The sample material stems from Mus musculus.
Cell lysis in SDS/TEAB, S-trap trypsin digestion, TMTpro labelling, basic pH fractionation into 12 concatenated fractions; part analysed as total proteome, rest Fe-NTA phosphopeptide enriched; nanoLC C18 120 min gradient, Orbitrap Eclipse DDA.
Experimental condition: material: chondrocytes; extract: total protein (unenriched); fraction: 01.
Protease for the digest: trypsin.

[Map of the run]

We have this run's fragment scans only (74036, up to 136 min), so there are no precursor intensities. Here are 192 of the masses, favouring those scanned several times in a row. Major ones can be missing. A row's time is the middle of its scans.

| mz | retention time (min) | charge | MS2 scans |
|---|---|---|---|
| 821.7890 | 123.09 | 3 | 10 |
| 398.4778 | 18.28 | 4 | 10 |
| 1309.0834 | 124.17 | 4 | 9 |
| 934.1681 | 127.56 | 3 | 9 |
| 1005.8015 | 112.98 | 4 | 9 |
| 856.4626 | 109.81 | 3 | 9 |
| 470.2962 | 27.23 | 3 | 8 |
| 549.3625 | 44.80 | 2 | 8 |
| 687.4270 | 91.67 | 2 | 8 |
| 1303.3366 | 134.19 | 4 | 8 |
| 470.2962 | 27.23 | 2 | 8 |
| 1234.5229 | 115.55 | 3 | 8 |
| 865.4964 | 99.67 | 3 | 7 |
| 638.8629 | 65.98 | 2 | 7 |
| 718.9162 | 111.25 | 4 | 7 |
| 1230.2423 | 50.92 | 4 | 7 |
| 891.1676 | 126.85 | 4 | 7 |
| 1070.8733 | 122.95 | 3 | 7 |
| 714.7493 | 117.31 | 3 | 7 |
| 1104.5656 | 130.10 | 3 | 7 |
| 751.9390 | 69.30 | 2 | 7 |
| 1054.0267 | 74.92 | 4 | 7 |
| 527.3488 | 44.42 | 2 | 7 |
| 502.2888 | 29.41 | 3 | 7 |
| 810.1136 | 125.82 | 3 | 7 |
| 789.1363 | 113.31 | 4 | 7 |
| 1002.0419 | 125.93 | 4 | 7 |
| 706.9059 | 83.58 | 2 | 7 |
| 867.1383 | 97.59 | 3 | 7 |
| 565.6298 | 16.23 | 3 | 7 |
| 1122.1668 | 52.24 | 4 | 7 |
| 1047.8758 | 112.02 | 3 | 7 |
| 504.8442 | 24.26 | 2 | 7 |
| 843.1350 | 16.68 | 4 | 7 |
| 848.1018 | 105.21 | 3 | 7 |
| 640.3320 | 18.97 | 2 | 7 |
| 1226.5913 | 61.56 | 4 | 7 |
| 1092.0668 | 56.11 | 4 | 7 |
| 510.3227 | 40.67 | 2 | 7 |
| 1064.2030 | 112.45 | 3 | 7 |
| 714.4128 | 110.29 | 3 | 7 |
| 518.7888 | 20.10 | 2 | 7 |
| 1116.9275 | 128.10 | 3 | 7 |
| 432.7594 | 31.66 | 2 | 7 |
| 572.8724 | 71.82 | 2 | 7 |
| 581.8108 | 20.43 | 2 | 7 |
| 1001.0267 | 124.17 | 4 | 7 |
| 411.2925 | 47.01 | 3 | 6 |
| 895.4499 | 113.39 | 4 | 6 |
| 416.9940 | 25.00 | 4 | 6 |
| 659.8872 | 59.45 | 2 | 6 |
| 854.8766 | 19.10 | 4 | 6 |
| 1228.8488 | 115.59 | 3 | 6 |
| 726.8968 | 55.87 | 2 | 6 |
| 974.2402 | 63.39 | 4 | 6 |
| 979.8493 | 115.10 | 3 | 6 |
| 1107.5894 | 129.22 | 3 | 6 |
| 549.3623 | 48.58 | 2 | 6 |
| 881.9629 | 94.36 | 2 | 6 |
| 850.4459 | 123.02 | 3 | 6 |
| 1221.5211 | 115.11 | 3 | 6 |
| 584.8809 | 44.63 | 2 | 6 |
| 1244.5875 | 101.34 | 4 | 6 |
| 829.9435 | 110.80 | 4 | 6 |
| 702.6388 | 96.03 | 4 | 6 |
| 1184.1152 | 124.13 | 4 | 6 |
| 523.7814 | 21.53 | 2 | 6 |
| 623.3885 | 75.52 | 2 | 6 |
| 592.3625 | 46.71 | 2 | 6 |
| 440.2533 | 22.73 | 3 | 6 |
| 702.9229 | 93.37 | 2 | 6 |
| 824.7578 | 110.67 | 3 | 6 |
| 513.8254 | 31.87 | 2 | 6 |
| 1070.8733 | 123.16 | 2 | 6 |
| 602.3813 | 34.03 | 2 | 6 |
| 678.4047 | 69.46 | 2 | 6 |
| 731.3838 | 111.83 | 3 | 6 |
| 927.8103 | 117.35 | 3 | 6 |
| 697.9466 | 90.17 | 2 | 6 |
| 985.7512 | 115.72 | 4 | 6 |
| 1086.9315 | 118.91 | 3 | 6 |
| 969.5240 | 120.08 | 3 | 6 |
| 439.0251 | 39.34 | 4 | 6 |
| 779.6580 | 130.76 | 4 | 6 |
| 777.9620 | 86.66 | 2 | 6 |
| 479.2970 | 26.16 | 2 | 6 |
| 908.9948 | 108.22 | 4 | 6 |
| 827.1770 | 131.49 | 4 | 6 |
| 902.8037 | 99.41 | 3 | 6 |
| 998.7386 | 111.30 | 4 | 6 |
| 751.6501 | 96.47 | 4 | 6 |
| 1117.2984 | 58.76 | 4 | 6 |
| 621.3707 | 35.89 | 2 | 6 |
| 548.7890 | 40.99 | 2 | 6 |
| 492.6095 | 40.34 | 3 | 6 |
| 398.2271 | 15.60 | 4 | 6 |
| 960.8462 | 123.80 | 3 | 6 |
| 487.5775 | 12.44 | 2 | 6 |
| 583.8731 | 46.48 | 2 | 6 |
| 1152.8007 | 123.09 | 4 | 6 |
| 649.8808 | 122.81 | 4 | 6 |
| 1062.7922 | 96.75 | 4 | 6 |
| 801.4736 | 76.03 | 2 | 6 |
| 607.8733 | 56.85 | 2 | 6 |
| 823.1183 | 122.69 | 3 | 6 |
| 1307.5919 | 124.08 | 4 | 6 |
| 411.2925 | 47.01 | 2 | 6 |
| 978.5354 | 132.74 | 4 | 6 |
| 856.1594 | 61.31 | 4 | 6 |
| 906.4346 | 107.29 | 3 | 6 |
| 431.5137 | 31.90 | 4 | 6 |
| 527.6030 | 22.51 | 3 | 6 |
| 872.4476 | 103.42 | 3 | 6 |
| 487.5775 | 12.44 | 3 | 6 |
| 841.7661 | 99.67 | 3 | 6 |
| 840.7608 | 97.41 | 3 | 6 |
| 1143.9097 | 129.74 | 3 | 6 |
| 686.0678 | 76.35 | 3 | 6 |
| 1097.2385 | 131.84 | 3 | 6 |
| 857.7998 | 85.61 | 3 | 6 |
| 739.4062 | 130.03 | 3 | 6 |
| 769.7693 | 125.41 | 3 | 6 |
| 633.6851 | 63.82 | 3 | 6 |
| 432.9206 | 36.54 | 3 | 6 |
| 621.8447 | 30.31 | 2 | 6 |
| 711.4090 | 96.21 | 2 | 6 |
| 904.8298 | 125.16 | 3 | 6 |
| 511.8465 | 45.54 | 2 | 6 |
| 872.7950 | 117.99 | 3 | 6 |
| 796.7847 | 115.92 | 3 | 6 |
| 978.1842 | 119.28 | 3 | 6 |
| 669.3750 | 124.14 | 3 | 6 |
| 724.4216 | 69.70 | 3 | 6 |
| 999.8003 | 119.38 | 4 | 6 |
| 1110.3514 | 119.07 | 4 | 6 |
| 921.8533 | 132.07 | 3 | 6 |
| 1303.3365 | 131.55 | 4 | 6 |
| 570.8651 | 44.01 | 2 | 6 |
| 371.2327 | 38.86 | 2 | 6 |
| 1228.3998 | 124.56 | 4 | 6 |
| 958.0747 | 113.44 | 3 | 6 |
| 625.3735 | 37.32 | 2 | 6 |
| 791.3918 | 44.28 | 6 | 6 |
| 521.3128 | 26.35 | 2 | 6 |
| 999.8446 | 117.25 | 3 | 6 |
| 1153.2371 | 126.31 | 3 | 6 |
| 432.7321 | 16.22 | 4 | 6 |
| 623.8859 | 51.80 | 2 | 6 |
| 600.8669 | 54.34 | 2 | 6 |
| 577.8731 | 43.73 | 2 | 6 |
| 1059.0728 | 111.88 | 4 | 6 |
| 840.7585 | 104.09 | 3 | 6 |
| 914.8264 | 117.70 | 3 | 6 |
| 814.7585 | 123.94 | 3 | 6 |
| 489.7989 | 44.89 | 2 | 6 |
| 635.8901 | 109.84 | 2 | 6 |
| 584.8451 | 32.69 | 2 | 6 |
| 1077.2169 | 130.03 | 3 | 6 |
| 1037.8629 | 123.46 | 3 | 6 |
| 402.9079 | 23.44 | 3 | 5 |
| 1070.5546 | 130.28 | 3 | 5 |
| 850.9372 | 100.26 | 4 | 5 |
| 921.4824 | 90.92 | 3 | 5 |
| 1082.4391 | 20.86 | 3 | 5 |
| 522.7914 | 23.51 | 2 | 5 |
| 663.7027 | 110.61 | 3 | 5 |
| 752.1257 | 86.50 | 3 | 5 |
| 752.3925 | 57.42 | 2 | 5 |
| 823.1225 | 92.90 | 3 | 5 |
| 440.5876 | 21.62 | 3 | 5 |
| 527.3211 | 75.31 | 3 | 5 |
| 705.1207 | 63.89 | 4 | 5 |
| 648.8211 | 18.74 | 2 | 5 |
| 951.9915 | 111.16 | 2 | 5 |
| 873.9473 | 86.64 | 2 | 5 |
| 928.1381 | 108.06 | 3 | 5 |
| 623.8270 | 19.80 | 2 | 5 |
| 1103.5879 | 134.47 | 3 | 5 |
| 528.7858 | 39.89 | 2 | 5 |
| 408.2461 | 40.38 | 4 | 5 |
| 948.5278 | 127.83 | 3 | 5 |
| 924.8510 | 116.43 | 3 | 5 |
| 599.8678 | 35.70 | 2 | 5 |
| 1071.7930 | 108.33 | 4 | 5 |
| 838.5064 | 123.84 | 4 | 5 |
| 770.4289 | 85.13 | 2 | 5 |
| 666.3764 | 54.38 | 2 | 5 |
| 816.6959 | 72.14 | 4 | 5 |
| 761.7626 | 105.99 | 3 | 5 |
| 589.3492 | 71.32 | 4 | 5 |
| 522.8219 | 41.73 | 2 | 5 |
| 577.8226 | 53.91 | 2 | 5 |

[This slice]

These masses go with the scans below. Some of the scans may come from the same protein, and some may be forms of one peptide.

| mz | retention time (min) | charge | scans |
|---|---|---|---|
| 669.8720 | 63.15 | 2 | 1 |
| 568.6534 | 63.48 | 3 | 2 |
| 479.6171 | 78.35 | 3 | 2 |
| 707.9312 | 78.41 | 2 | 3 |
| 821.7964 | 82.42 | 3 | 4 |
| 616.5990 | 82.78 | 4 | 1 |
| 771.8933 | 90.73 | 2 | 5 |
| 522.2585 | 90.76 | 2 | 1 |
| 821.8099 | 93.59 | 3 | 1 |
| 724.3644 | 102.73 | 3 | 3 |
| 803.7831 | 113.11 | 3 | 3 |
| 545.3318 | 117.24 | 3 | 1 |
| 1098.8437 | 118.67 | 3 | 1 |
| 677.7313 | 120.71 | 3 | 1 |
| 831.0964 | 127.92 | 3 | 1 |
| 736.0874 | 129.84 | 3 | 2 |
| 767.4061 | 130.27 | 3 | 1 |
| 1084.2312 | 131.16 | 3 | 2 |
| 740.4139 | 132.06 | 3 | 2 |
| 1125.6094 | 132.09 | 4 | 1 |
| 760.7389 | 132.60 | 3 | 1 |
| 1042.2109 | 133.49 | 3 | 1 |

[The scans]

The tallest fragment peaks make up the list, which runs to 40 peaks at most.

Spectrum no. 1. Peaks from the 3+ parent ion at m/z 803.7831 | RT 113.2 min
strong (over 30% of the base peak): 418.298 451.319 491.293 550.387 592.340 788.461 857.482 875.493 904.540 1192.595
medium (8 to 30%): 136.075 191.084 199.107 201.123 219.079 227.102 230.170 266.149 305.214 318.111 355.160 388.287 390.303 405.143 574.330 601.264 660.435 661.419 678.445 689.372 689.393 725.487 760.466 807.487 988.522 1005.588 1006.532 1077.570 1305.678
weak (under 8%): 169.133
Possible identities:
- [TMTpro]-WTPVSMADLVTPEQVK[TMTpro], 99%
Source protein: Cyclin-G-associated kinase (Gak, Q99KY4)
Ions assigned: 592.340 (b2) | 451.319 (y1) | 904.540 (y5) | 788.461 (b4) | 875.493 (b5) | 1192.595 (b8) | 857.482 (b5-H2O) | 491.293 (b1) | 550.387 (y2) | 305.214 (intact tag) | 678.445 (y3) | 405.143 (internal SMAD) | 1005.588 (y6) | 355.160 (internal PEQ) | 199.107 (internal TP) | 760.466 (a4) | 227.102 (internal PE) | 807.487 (y4) | 988.522 (b6-H2O) | 201.123 (internal VT) | 601.264 (internal PVSMAD) | 219.079 (internal SM) | 318.111 (internal MAD) | 1305.678 (b9) | 574.330 (b2-H2O) | 1077.570 (b7) | 661.419 (y3-NH3) | 1006.532 (b6) | 191.084 (internal SM-CO) | 689.393 (b3) | 660.435 (y3-H2O)

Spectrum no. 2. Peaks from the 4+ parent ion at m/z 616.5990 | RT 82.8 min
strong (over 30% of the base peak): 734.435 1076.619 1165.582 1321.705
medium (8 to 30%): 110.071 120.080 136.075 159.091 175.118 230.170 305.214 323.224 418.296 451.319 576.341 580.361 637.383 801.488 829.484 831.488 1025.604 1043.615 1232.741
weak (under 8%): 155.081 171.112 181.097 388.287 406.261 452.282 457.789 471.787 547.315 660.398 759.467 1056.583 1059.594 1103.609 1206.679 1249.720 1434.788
Possible identities:
- [TMTpro]-RDPGVITYDLPTPPGEK[TMTpro], 99%
Source protein: Valine--tRNA ligase (Vars1, Q9Z1Q9)
Ions assigned: 1321.705 (b9) | 734.435 (y4) | 831.488 (y5) | 451.319 (y1) | 637.383 (y3) | 305.214 (intact tag) | 136.075 (Y immonium) | 1043.615 (b7) | 576.341 (b2) | 801.488 (a5) | 829.484 (b5) | 580.361 (y2) | 1025.604 (b7-H2O) | 155.081 (internal PG) | 1206.679 (b8) | 1434.788 (b10) | 471.787 (b6²⁺)

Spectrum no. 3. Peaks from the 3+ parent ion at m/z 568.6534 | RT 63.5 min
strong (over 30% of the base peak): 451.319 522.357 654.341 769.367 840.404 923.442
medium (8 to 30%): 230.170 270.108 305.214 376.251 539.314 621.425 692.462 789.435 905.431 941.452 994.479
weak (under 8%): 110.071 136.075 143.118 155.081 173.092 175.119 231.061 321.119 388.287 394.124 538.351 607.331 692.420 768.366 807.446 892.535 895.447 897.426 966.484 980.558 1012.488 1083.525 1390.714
Possible identities:
- HRLEAISIMDSK[TMTpro], 65%
- [TMTpro]-SFDDLQRLLHR, 5%
The fragments do not clearly separate these candidates.
Source protein: Valine--tRNA ligase (Vars1, Q9Z1Q9), if the peptide is right
Ions assigned (top candidate): 451.319 (y1) | 305.214 (intact tag) | 789.435 (b7-H2O) | 110.071 (H immonium) | 607.331 (b5) | 807.446 (b7) | 538.351 (y2)

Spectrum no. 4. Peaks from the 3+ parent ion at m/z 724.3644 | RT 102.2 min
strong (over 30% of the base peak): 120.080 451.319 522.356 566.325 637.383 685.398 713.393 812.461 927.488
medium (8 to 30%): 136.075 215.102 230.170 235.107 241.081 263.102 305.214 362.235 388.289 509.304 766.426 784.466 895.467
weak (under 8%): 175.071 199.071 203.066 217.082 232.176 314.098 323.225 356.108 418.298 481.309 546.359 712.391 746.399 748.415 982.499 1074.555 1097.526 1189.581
Possible identities:
- [TMTpro]-GFGFVDFN[Deamidated]SEEDAK[TMTpro], 99%
Source protein: Nucleolin (Ncl, P09405)
Ions assigned: 713.393 (b4) | 927.488 (b6) | 120.080 (F immonium) | 451.319 (y1) | 566.325 (b3) | 522.356 (y2) | 637.383 (y3) | 685.398 (a4) | 812.461 (b5) | 766.426 (y4) | 235.107 (internal DF-CO) | 305.214 (intact tag) | 509.304 (b2) | 362.235 (b1) | 895.467 (y5) | 784.466 (a5) | 263.102 (internal DF) | 215.102 (internal VD) | 1097.526 (y7) | 1074.555 (b7) | 217.082 (internal SE) | 748.415 (y4-H2O) | 481.309 (a2) | 982.499 (y6) | 175.071 (internal N[Deamidated]S-CO) | 1189.581 (b8) | 199.071 (internal SE-H2O) | 203.066 (internal N[Deamidated]S)

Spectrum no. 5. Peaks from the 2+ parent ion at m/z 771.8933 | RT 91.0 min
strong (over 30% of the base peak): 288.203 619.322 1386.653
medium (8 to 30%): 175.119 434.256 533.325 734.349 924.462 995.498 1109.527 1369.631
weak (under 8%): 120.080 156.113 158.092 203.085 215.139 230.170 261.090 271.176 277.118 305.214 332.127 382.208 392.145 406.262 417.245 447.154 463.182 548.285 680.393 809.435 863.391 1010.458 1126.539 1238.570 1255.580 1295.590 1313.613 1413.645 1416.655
Possible identities:
- [TMTpro]-EVFEDAMEIR, 99%
Source protein: Nucleolin (Ncl, P09405)
Ions assigned: 619.322 (y5) | 288.203 (y2) | 175.119 (y1) | 924.462 (b5) | 434.256 (b1) | 1109.527 (y9) | 533.325 (b2) | 734.349 (y6) | 995.498 (b6) | 680.393 (b3) | 158.092 (y1-NH3) | 271.176 (y2-NH3) | 1010.458 (y8) | 392.145 (internal FED) | 120.080 (F immonium) | 332.127 (internal AME) | 406.262 (a1) | 809.435 (b4) | 305.214 (intact tag) | 261.090 (internal ME) | 1255.580 (b8) | 863.391 (y7) | 203.085 (internal AM) | 548.285 (y4) | 1126.539 (b7) | 447.154 (internal EDAM) | 277.118 (internal FE) | 463.182 (internal FEDA) | 417.245 (y3)

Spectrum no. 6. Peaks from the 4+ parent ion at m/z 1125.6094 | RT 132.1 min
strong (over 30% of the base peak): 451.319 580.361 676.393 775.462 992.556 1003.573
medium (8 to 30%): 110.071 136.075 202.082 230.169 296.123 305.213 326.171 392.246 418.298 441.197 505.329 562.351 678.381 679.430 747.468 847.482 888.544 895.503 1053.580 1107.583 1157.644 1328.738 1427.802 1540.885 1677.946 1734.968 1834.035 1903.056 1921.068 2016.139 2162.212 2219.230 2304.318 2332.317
Possible identities:
- [TMTpro]-SLGNVIDPLDVIHGVSLQGLYDQLLNSNLDPSEVEK[TMTpro], 99%
Source protein: Valine--tRNA ligase (Vars1, Q9Z1Q9)
Ions assigned: 1003.573 (b7) | 992.556 (y6) | 676.393 (b4) | 775.462 (b5) | 451.319 (y1) | 580.361 (y2) | 2219.230 (b19) | 888.544 (b6) | 1734.968 (b14) | 679.430 (y3) | 1328.738 (b10) | 326.171 (internal IDP) | 1107.583 (y7) | 136.075 (Y immonium) | 2332.317 (b20) | 1903.056 (b16-H2O) | 1427.802 (b11) | 1540.885 (b12) | 305.213 (intact tag) | 1834.035 (b15) | 1677.946 (b13) | 562.351 (b3) | 392.246 (b1) | 2162.212 (b18) | 441.197 (internal DPLD) | 1921.068 (b16) | 505.329 (b2) | 110.071 (H immonium) | 895.503 (y5) | 202.082 (internal NS) | 2016.139 (b17-H2O) | 747.468 (a5) | 2304.318 (a20)

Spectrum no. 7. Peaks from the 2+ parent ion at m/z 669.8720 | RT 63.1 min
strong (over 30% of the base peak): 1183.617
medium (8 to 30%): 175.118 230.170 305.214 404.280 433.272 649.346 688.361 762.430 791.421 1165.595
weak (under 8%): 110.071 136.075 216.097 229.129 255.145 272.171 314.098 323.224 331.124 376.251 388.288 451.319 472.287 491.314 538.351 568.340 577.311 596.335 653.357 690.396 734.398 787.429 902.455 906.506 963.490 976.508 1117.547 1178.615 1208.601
Possible identities:
- [TMTpro]-ASGELMTVAR, 90%
Source protein: Glutamate--cysteine ligase catalytic subunit (Gclc, P97494)
Ions assigned: 175.118 (y1) | 305.214 (intact tag) | 649.346 (b4) | 762.430 (b5) | 690.396 (y6) | 976.508 (b7-H2O) | 229.129 (y2-NH3) | 577.311 (y5) | 376.251 (b1) | 963.490 (y9)

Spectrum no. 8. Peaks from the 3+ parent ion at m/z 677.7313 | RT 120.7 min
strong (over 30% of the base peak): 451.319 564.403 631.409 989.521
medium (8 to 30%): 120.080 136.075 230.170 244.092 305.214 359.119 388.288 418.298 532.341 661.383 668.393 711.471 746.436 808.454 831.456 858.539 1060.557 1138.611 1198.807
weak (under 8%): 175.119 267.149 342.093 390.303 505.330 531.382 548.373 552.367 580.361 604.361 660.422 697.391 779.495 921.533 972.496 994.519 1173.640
Possible identities:
- [TMTpro]-LNVDQDALFFLK[TMTpro], 99%
Source protein: Autophagy-related protein 2 homolog A (Atg2a, Q6P4T0)
Ions assigned: 451.319 (y1) | 564.403 (y2) | 989.521 (b6) | 631.409 (b3) | 1060.557 (b7) | 120.080 (F immonium) | 746.436 (b4) | 532.341 (b2) | 711.471 (y3) | 418.298 (b1) | 305.214 (intact tag) | 858.539 (y4) | 244.092 (internal DQ) | 359.119 (internal DQD) | 1173.640 (b8) | 972.496 (b6-NH3) | 390.303 (a1)

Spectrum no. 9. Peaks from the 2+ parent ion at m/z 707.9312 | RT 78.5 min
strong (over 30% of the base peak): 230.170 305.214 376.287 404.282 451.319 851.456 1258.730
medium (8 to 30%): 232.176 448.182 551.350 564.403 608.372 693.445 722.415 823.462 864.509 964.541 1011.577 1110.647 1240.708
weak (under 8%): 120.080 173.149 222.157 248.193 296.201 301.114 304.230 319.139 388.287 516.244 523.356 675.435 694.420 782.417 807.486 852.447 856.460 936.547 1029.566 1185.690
Possible identities:
- [TMTpro]-VFGNEIK[TMTpro], 99%
Source protein: Nucleolin (Ncl, P09405)
Ions assigned: 404.282 (b1) | 451.319 (y1) | 376.287 (a1) | 305.214 (intact tag) | 851.456 (b5) | 722.415 (b4) | 1011.577 (y6) | 564.403 (y2) | 551.350 (b2) | 964.541 (b6) | 864.509 (y5) | 823.462 (a5) | 693.445 (y3) | 608.372 (b3) | 448.182 (internal FGNE) | 807.486 (y4) | 523.356 (a2) | 319.139 (internal FGN) | 120.080 (F immonium) | 301.114 (internal GNE) | 694.420 (a4) | 936.547 (a6) | 675.435 (y3-H2O)

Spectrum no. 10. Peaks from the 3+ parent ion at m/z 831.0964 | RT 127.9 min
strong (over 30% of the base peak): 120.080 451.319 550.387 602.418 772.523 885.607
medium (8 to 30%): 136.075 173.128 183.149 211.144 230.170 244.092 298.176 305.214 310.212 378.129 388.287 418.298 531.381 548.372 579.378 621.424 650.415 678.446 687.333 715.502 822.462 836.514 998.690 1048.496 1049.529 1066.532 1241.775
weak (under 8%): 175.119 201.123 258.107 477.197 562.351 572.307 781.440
Possible identities:
- SLPIVFDDFVDMEFGTGAVK[TMTpro], 90%
Source protein: Valine--tRNA ligase (Vars1, Q9Z1Q9)
Ions assigned: 451.319 (y1) | 120.080 (F immonium) | 550.387 (y2) | 678.446 (y4) | 305.214 (intact tag) | 621.424 (y3) | 310.212 (internal PIV) | 298.176 (b3) | 378.129 (internal FDD) | 173.128 (a2) | 836.514 (y6) | 687.333 (internal PIVFDD) | 201.123 (b2) | 477.197 (internal VFDD) | 572.307 (internal PIVFD)

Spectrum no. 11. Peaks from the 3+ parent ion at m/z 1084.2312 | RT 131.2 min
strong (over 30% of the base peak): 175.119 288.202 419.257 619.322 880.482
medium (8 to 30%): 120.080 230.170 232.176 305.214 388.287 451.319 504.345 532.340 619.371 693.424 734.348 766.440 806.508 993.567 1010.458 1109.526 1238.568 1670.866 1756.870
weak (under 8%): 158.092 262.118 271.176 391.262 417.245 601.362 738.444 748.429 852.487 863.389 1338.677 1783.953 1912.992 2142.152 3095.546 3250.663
Compared with scan 5, this peptide measures about 1707.90 Da heavier. Shared peaks include scan 5's y1, y2, y3, y5, y6, y7, y8 and y9. Shifted by that mass: scan 5's b1 to 2142.152 (b13 here).
Possible identities:
- [TMTpro]-NLSFNITEDELK[TMTpro]EVFEDAMEIR, 99%
Source protein: Nucleolin (Ncl, P09405)
Ions assigned: 619.322 (y5) | 288.202 (y2) | 419.257 (b1) | 880.482 (b5) | 175.119 (y1) | 1109.526 (y9) | 619.371 (b3) | 532.340 (b2) | 1010.458 (y8) | 734.348 (y6) | 1238.568 (y10) | 305.214 (intact tag) | 766.440 (b4) | 120.080 (F immonium) | 504.345 (a2) | 993.567 (b6) | 1670.866 (y11) | 601.362 (b3-H2O) | 271.176 (y2-NH3) | 3250.663 (p) | 2142.152 (b13) | 1783.953 (y12) | 863.389 (y7) | 738.444 (a4) | 852.487 (a5) | 1338.677 (b9) | 158.092 (y1-NH3) | 1912.992 (y13) | 391.262 (a1) | 262.118 (internal FN) | 748.429 (b4-H2O) | 417.245 (y3)

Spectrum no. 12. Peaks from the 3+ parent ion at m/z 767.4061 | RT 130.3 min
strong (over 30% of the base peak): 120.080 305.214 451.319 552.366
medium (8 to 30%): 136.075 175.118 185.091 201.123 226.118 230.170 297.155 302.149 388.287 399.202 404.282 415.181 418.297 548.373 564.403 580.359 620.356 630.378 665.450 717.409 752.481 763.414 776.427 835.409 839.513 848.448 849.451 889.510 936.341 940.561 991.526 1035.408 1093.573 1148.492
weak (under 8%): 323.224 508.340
Possible identities:
- EMSC[Carbamidomethyl]IAEDVIIVTSSLTK[TMTpro], 99%
Source protein: Coatomer subunit gamma-1 (Copg1, Q9QZE5)
Ions assigned: 451.319 (y1) | 552.366 (y2) | 305.214 (intact tag) | 1035.408 (b9) | 665.450 (y3) | 752.481 (y4) | 936.341 (b8) | 1148.492 (b10) | 839.513 (y5) | 940.561 (y6) | 415.181 (internal AEDV)

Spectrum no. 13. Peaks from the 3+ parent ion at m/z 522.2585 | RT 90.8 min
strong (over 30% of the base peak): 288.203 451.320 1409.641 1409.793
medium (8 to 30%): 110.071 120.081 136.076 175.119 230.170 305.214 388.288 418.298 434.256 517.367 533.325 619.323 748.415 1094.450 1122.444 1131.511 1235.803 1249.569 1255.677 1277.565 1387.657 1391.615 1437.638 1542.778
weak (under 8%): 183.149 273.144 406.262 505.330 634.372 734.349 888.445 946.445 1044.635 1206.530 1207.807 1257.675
Compared with scan 5, this peptide measures about 21.98 Da heavier. The peaks in common include that scan's b1, b2, y1, y2, y5 and y6. Moved by the same mass: that scan's b5 to 946.445, b8 to 1277.565, y9 to 1131.511.
Possible identities:
- [TMTpro]-EVFEDAMEIR with a sodium ion in place of a proton (+21.982 Da) (unlocalised), 90%
Source protein: Nucleolin (Ncl, P09405)
Ions assigned: 288.203 (y2) | 175.119 (y1) | 120.081 (F immonium) | 619.323 (y5) | 305.214 (intact tag) | 434.256 (b1) | 1131.511 (y9) | 1277.565 (b8) | 1249.569 (a8) | 533.325 (b2) | 946.445 (b5) | 734.349 (y6) | 505.330 (a2) | 406.262 (a1)

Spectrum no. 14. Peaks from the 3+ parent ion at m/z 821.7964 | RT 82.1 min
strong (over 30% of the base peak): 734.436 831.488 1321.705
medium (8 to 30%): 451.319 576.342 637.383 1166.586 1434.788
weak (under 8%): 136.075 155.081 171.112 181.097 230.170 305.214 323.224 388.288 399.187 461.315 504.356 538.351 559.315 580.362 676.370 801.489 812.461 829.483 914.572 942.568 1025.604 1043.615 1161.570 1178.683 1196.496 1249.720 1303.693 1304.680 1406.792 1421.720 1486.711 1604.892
Same neutral mass as scan 2, at another charge. Shared peaks include that scan's b7, b9, b10, y1, y2, y3, y4 and y5.
Possible identities:
- [TMTpro]-RDPGVITYDLPTPPGEK[TMTpro], 99%
Source protein: Valine--tRNA ligase (Vars1, Q9Z1Q9)
Ions assigned: 1321.705 (b9) | 831.488 (y5) | 734.436 (y4) | 637.383 (y3) | 451.319 (y1) | 576.342 (b2) | 1434.788 (b10) | 1043.615 (b7) | 305.214 (intact tag) | 801.489 (a5) | 914.572 (a6) | 942.568 (b6) | 559.315 (b2-NH3) | 580.362 (y2) | 812.461 (b5-NH3) | 829.483 (b5) | 136.075 (Y immonium) | 1406.792 (a10) | 1303.693 (b9-H2O) | 1025.604 (b7-H2O) | 155.081 (internal PG) | 1304.680 (b9-NH3) | 461.315 (b1)

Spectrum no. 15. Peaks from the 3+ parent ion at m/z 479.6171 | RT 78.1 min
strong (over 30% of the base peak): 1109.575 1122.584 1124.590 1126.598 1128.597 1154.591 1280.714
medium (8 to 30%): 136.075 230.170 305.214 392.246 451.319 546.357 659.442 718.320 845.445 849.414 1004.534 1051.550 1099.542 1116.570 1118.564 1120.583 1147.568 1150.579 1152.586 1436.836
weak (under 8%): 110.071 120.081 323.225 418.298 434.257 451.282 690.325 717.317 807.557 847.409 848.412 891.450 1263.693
Possible identities: not identified

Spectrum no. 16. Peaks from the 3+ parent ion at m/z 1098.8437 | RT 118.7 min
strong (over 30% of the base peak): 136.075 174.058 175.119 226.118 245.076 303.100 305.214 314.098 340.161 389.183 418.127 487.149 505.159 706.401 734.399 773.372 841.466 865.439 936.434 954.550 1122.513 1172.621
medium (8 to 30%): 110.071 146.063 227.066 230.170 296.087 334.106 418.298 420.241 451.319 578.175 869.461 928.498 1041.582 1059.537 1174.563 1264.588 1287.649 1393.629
Possible identities:
- [TMTpro]-DVSGAMPDSYSPQYVEAAWYPWWER, 90%
Source protein: Valine--tRNA ligase (Vars1, Q9Z1Q9)
Ions assigned: 865.439 (b6) | 734.399 (b5) | 773.372 (y5) | 136.075 (Y immonium) | 175.119 (y1) | 305.214 (intact tag) | 936.434 (y6) | 1122.513 (y7) | 706.401 (a5) | 389.183 (internal PQY) | 1264.588 (y9) | 420.241 (b1) | 1393.629 (y10)

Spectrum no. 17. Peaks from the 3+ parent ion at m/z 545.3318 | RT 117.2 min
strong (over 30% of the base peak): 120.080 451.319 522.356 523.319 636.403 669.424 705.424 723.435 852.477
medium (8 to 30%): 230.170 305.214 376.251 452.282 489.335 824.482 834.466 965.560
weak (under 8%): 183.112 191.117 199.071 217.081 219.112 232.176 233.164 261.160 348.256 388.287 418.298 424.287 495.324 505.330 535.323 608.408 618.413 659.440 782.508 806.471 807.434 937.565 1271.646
Possible identities:
- [TMTpro]-FAISELFAK[TMTpro], 99%
Source protein: Nucleolin (Ncl, P09405)
Ions assigned: 852.477 (b5) | 522.356 (y2) | 523.319 (b2) | 451.319 (y1) | 705.424 (b4-H2O) | 636.403 (b3) | 669.424 (y3) | 120.080 (F immonium) | 723.435 (b4) | 452.282 (b1) | 834.466 (b5-H2O) | 965.560 (b6) | 824.482 (a5) | 305.214 (intact tag) | 217.081 (internal SE) | 199.071 (internal SE-H2O) | 608.408 (a3) | 191.117 (internal FA-CO) | 424.287 (a1) | 782.508 (y4) | 233.164 (internal LF-CO) | 495.324 (a2) | 937.565 (a6) | 505.330 (y2-NH3) | 219.112 (internal FA) | 261.160 (internal LF)

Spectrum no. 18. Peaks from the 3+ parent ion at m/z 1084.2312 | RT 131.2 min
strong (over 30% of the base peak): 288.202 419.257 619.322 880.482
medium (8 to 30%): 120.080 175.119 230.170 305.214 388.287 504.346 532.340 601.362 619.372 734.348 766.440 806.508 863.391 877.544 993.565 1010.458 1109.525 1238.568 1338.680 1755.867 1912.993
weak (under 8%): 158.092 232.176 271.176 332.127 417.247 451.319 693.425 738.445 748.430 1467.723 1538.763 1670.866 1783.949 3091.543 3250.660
The same precursor as scan 11 and at about the same time. The peaks in common include that scan's y6, y7, y8, y9, y10, y11, y12 and y13.
Possible identities:
- [TMTpro]-NLSFNITEDELK[TMTpro]EVFEDAMEIR, 99%
Source protein: Nucleolin (Ncl, P09405)
Ions assigned: 619.322 (y5) | 288.202 (y2) | 419.257 (b1) | 880.482 (b5) | 175.119 (y1) | 619.372 (b3) | 1109.525 (y9) | 532.340 (b2) | 1010.458 (y8) | 1238.568 (y10) | 734.348 (y6) | 305.214 (intact tag) | 766.440 (b4) | 993.565 (b6) | 504.346 (a2) | 120.080 (F immonium) | 1338.680 (b9) | 1912.993 (y13) | 863.391 (y7) | 601.362 (b3-H2O) | 1670.866 (y11) | 3250.660 (p) | 738.445 (a4) | 1783.949 (y12) | 158.092 (y1-NH3) | 417.247 (y3) | 332.127 (internal AME) | 271.176 (y2-NH3) | 748.430 (b4-H2O) | 1467.723 (b10)

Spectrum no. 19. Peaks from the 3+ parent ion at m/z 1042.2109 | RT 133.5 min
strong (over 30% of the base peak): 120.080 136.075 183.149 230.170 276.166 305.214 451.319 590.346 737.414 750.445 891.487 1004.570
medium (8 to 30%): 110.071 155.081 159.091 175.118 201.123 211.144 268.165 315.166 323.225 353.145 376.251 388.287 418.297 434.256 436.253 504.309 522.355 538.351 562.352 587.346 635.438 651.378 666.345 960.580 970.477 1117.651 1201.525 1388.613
Possible identities:
- [TMTpro]-EGVFPGLIPILNSYLENMEVDVDTR, 90%
Source protein: Glutamate--cysteine ligase catalytic subunit (Gclc, P97494)
Ions assigned: 737.414 (b4) | 120.080 (F immonium) | 305.214 (intact tag) | 276.166 (y2) | 891.487 (b6) | 136.075 (Y immonium) | 590.346 (b3) | 1004.570 (b7) | 1117.651 (b8) | 175.118 (y1) | 434.256 (b1) | 562.352 (a3) | 315.166 (internal LNS) | 268.165 (internal PGL)

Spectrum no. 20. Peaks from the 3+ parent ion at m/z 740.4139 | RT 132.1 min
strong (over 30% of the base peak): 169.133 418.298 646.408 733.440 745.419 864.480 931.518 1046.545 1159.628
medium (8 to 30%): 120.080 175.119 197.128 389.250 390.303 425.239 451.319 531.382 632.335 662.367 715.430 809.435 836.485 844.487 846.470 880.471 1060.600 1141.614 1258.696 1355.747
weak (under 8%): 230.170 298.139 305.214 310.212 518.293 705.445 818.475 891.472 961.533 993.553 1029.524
Possible identities:
- [TMTpro]-ILDSMPVLDSVLNETLR, 99%
Source protein: Prostacyclin synthase (Ptgis, O35074)
Ions assigned: 864.480 (b5) | 733.440 (b4) | 1046.545 (y9) | 1159.628 (y10) | 931.518 (y8) | 745.419 (y6) | 646.408 (b3) | 169.133 (internal PV-CO) | 418.298 (b1) | 1355.747 (y12) | 715.430 (b4-H2O) | 846.470 (b5-H2O) | 632.335 (y5) | 836.485 (a5) | 197.128 (internal PV) | 844.487 (y7) | 1060.600 (b7) | 425.239 (internal PVLD) | 1258.696 (y11) | 175.119 (y1) | 531.382 (b2) | 389.250 (y3) | 390.303 (a1) | 1141.614 (y10-H2O) | 961.533 (b6) | 705.445 (a4) | 305.214 (intact tag) | 518.293 (y4) | 310.212 (internal PVL) | 1029.524 (y9-NH3)

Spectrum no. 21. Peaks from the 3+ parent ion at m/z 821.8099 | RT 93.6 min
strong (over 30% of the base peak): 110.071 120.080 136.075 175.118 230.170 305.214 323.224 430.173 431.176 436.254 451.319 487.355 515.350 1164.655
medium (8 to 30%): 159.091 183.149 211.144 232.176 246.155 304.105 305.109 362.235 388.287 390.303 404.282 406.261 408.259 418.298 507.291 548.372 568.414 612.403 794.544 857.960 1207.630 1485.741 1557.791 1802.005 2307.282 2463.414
Possible identities:
- [TMTpro]-MAPTPLLDTTRPDSLVK[TMTpro], 60%
Source protein: Autophagy-related protein 2 homolog A (Atg2a, Q6P4T0), if the peptide is right
Ions assigned: 451.319 (y1) | 305.214 (intact tag) | 436.254 (b1) | 507.291 (b2) | 2463.414 (p) | 408.259 (a1)

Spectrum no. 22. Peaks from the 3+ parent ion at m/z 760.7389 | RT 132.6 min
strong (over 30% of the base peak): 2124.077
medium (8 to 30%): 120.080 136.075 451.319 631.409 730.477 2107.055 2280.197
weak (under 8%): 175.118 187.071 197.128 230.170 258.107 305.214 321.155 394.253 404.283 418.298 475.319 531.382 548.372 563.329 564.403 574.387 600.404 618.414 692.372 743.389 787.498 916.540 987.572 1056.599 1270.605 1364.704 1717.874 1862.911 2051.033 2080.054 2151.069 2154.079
Possible identities:
- [TMTpro]-LLSPFMPFVTEELFQR and a sodium ion in place of a proton (+21.982 Da), position not fixed by the fragments, 40%
Source protein: Valine--tRNA ligase (Vars1, Q9Z1Q9), if the peptide is right
Ions assigned: 2280.197 (p) | 120.080 (F immonium) | 175.118 (y1) | 418.298 (b1) | 305.214 (intact tag) | 618.414 (b3) | 1270.605 (y10-NH3) | 531.382 (b2) | 1717.874 (b12) | 1862.911 (y15) | 692.372 (y5) | 600.404 (b3-H2O) | 563.329 (y4)

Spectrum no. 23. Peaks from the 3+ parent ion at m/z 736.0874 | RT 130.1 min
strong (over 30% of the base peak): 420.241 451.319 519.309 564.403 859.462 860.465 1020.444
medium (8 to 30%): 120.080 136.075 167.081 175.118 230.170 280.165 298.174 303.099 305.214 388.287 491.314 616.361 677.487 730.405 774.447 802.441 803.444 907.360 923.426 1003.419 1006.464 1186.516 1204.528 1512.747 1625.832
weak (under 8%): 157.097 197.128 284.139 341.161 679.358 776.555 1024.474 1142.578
Possible identities:
- FGAQNEEMLPSILVLLK[TMTpro], 90%
Source protein: Coatomer subunit gamma-1 (Copg1, Q9QZE5)
Ions assigned: 451.319 (y1) | 564.403 (y2) | 1020.444 (b9) | 677.487 (y3) | 120.080 (F immonium) | 730.405 (p-NH3³⁺) | 1186.516 (b11-H2O) | 305.214 (intact tag) | 907.360 (b8) | 1512.747 (b14-NH3) | 1625.832 (b15-NH3) | 1003.419 (b9-NH3) | 280.165 (internal LPS-H2O) | 1204.528 (b11) | 298.174 (internal LPS) | 776.555 (y4)

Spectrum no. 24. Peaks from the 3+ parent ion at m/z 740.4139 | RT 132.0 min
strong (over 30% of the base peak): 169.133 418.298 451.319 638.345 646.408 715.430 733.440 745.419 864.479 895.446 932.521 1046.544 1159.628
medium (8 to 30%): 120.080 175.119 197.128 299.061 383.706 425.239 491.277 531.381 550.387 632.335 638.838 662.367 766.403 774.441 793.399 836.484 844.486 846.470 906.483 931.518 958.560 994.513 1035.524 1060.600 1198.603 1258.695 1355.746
The same precursor as scan 20 and at about the same time. Recurring here: that scan's y5, y6, y7, y8, y9, y10, y11 and y12.
Possible identities:
- [TMTpro]-ILDSMPVLDSVLNETLR, 99%
Source protein: Prostacyclin synthase (Ptgis, O35074)
Ions assigned: 864.479 (b5) | 733.440 (b4) | 1046.544 (y9) | 1159.628 (y10) | 646.408 (b3) | 745.419 (y6) | 169.133 (internal PV-CO) | 715.430 (b4-H2O) | 418.298 (b1) | 1355.746 (y12) | 632.335 (y5) | 197.128 (internal PV) | 846.470 (b5-H2O) | 931.518 (y8) | 836.484 (a5) | 1060.600 (b7) | 1258.695 (y11) | 175.119 (y1) | 844.486 (y7) | 425.239 (internal PVLD) | 531.381 (b2)

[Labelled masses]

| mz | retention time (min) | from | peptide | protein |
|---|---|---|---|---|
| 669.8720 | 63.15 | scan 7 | [TMTpro]-ASGELMTVAR | Gclc |
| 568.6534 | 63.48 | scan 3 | HRLEAISIMDSK[TMTpro] (uncertain) | Vars1, if the peptide is right |
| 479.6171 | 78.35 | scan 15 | unlabelled | - |
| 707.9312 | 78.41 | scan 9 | [TMTpro]-VFGNEIK[TMTpro] | Ncl |
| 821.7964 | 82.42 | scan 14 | [TMTpro]-RDPGVITYDLPTPPGEK[TMTpro] | Vars1 |
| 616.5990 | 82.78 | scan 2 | [TMTpro]-RDPGVITYDLPTPPGEK[TMTpro] | Vars1 |
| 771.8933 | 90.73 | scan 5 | [TMTpro]-EVFEDAMEIR | Ncl |
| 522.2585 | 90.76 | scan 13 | [TMTpro]-EVFEDAMEIR plus a sodium ion in place of a proton (+21.982 Da), site not determined | Ncl |
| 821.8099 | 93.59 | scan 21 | [TMTpro]-MAPTPLLDTTRPDSLVK[TMTpro] (uncertain) | Atg2a, if the peptide is right |
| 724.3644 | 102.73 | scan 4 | [TMTpro]-GFGFVDFN[Deamidated]SEEDAK[TMTpro] | Ncl |
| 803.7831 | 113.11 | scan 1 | [TMTpro]-WTPVSMADLVTPEQVK[TMTpro] | Gak |
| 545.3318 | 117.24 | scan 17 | [TMTpro]-FAISELFAK[TMTpro] | Ncl |
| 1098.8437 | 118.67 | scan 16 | [TMTpro]-DVSGAMPDSYSPQYVEAAWYPWWER | Vars1 |
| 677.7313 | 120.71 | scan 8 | [TMTpro]-LNVDQDALFFLK[TMTpro] | Atg2a |
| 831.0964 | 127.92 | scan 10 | SLPIVFDDFVDMEFGTGAVK[TMTpro] | Vars1 |
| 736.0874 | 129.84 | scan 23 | FGAQNEEMLPSILVLLK[TMTpro] | Copg1 |
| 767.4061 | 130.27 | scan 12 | EMSC[Carbamidomethyl]IAEDVIIVTSSLTK[TMTpro] | Copg1 |
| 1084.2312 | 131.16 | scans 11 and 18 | [TMTpro]-NLSFNITEDELK[TMTpro]EVFEDAMEIR | Ncl |
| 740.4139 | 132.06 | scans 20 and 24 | [TMTpro]-ILDSMPVLDSVLNETLR | Ptgis |
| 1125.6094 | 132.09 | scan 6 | [TMTpro]-SLGNVIDPLDVIHGVSLQGLYDQLLNSNLDPSEVEK[TMTpro] | Vars1 |
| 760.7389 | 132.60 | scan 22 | [TMTpro]-LLSPFMPFVTEELFQR plus a sodium ion in place of a proton (+21.982 Da), site not determined (only a guess) | Vars1, if the peptide is right |
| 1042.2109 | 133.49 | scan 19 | [TMTpro]-EGVFPGLIPILNSYLENMEVDVDTR | Gclc |

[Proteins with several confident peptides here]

- Scans 2, 6, 10, 14 and 16: 4 peptides of Valine--tRNA ligase (Vars1, Q9Z1Q9). These scans cover residues 272-288, 290-314, 571-590 and 865-900 of its 1263 residues. Scans 3 and 22 may belong here too.
- Scans 4, 5, 9, 11, 13, 17 and 18: 5 peptides of Nucleolin (Ncl, P09405). These scans cover residues 327-335, 373-379, 401-422 and 608-621 of its 707 residues.
- Scans 7 and 19: 2 peptides of Glutamate--cysteine ligase catalytic subunit (Gclc, P97494). These scans cover residues 528-552 and 566-575 of its 637 residues.
- Scans 12 and 23: 2 peptides of Coatomer subunit gamma-1 (Copg1, Q9QZE5). These scans cover residues 94-111 and 498-514 of its 874 residues.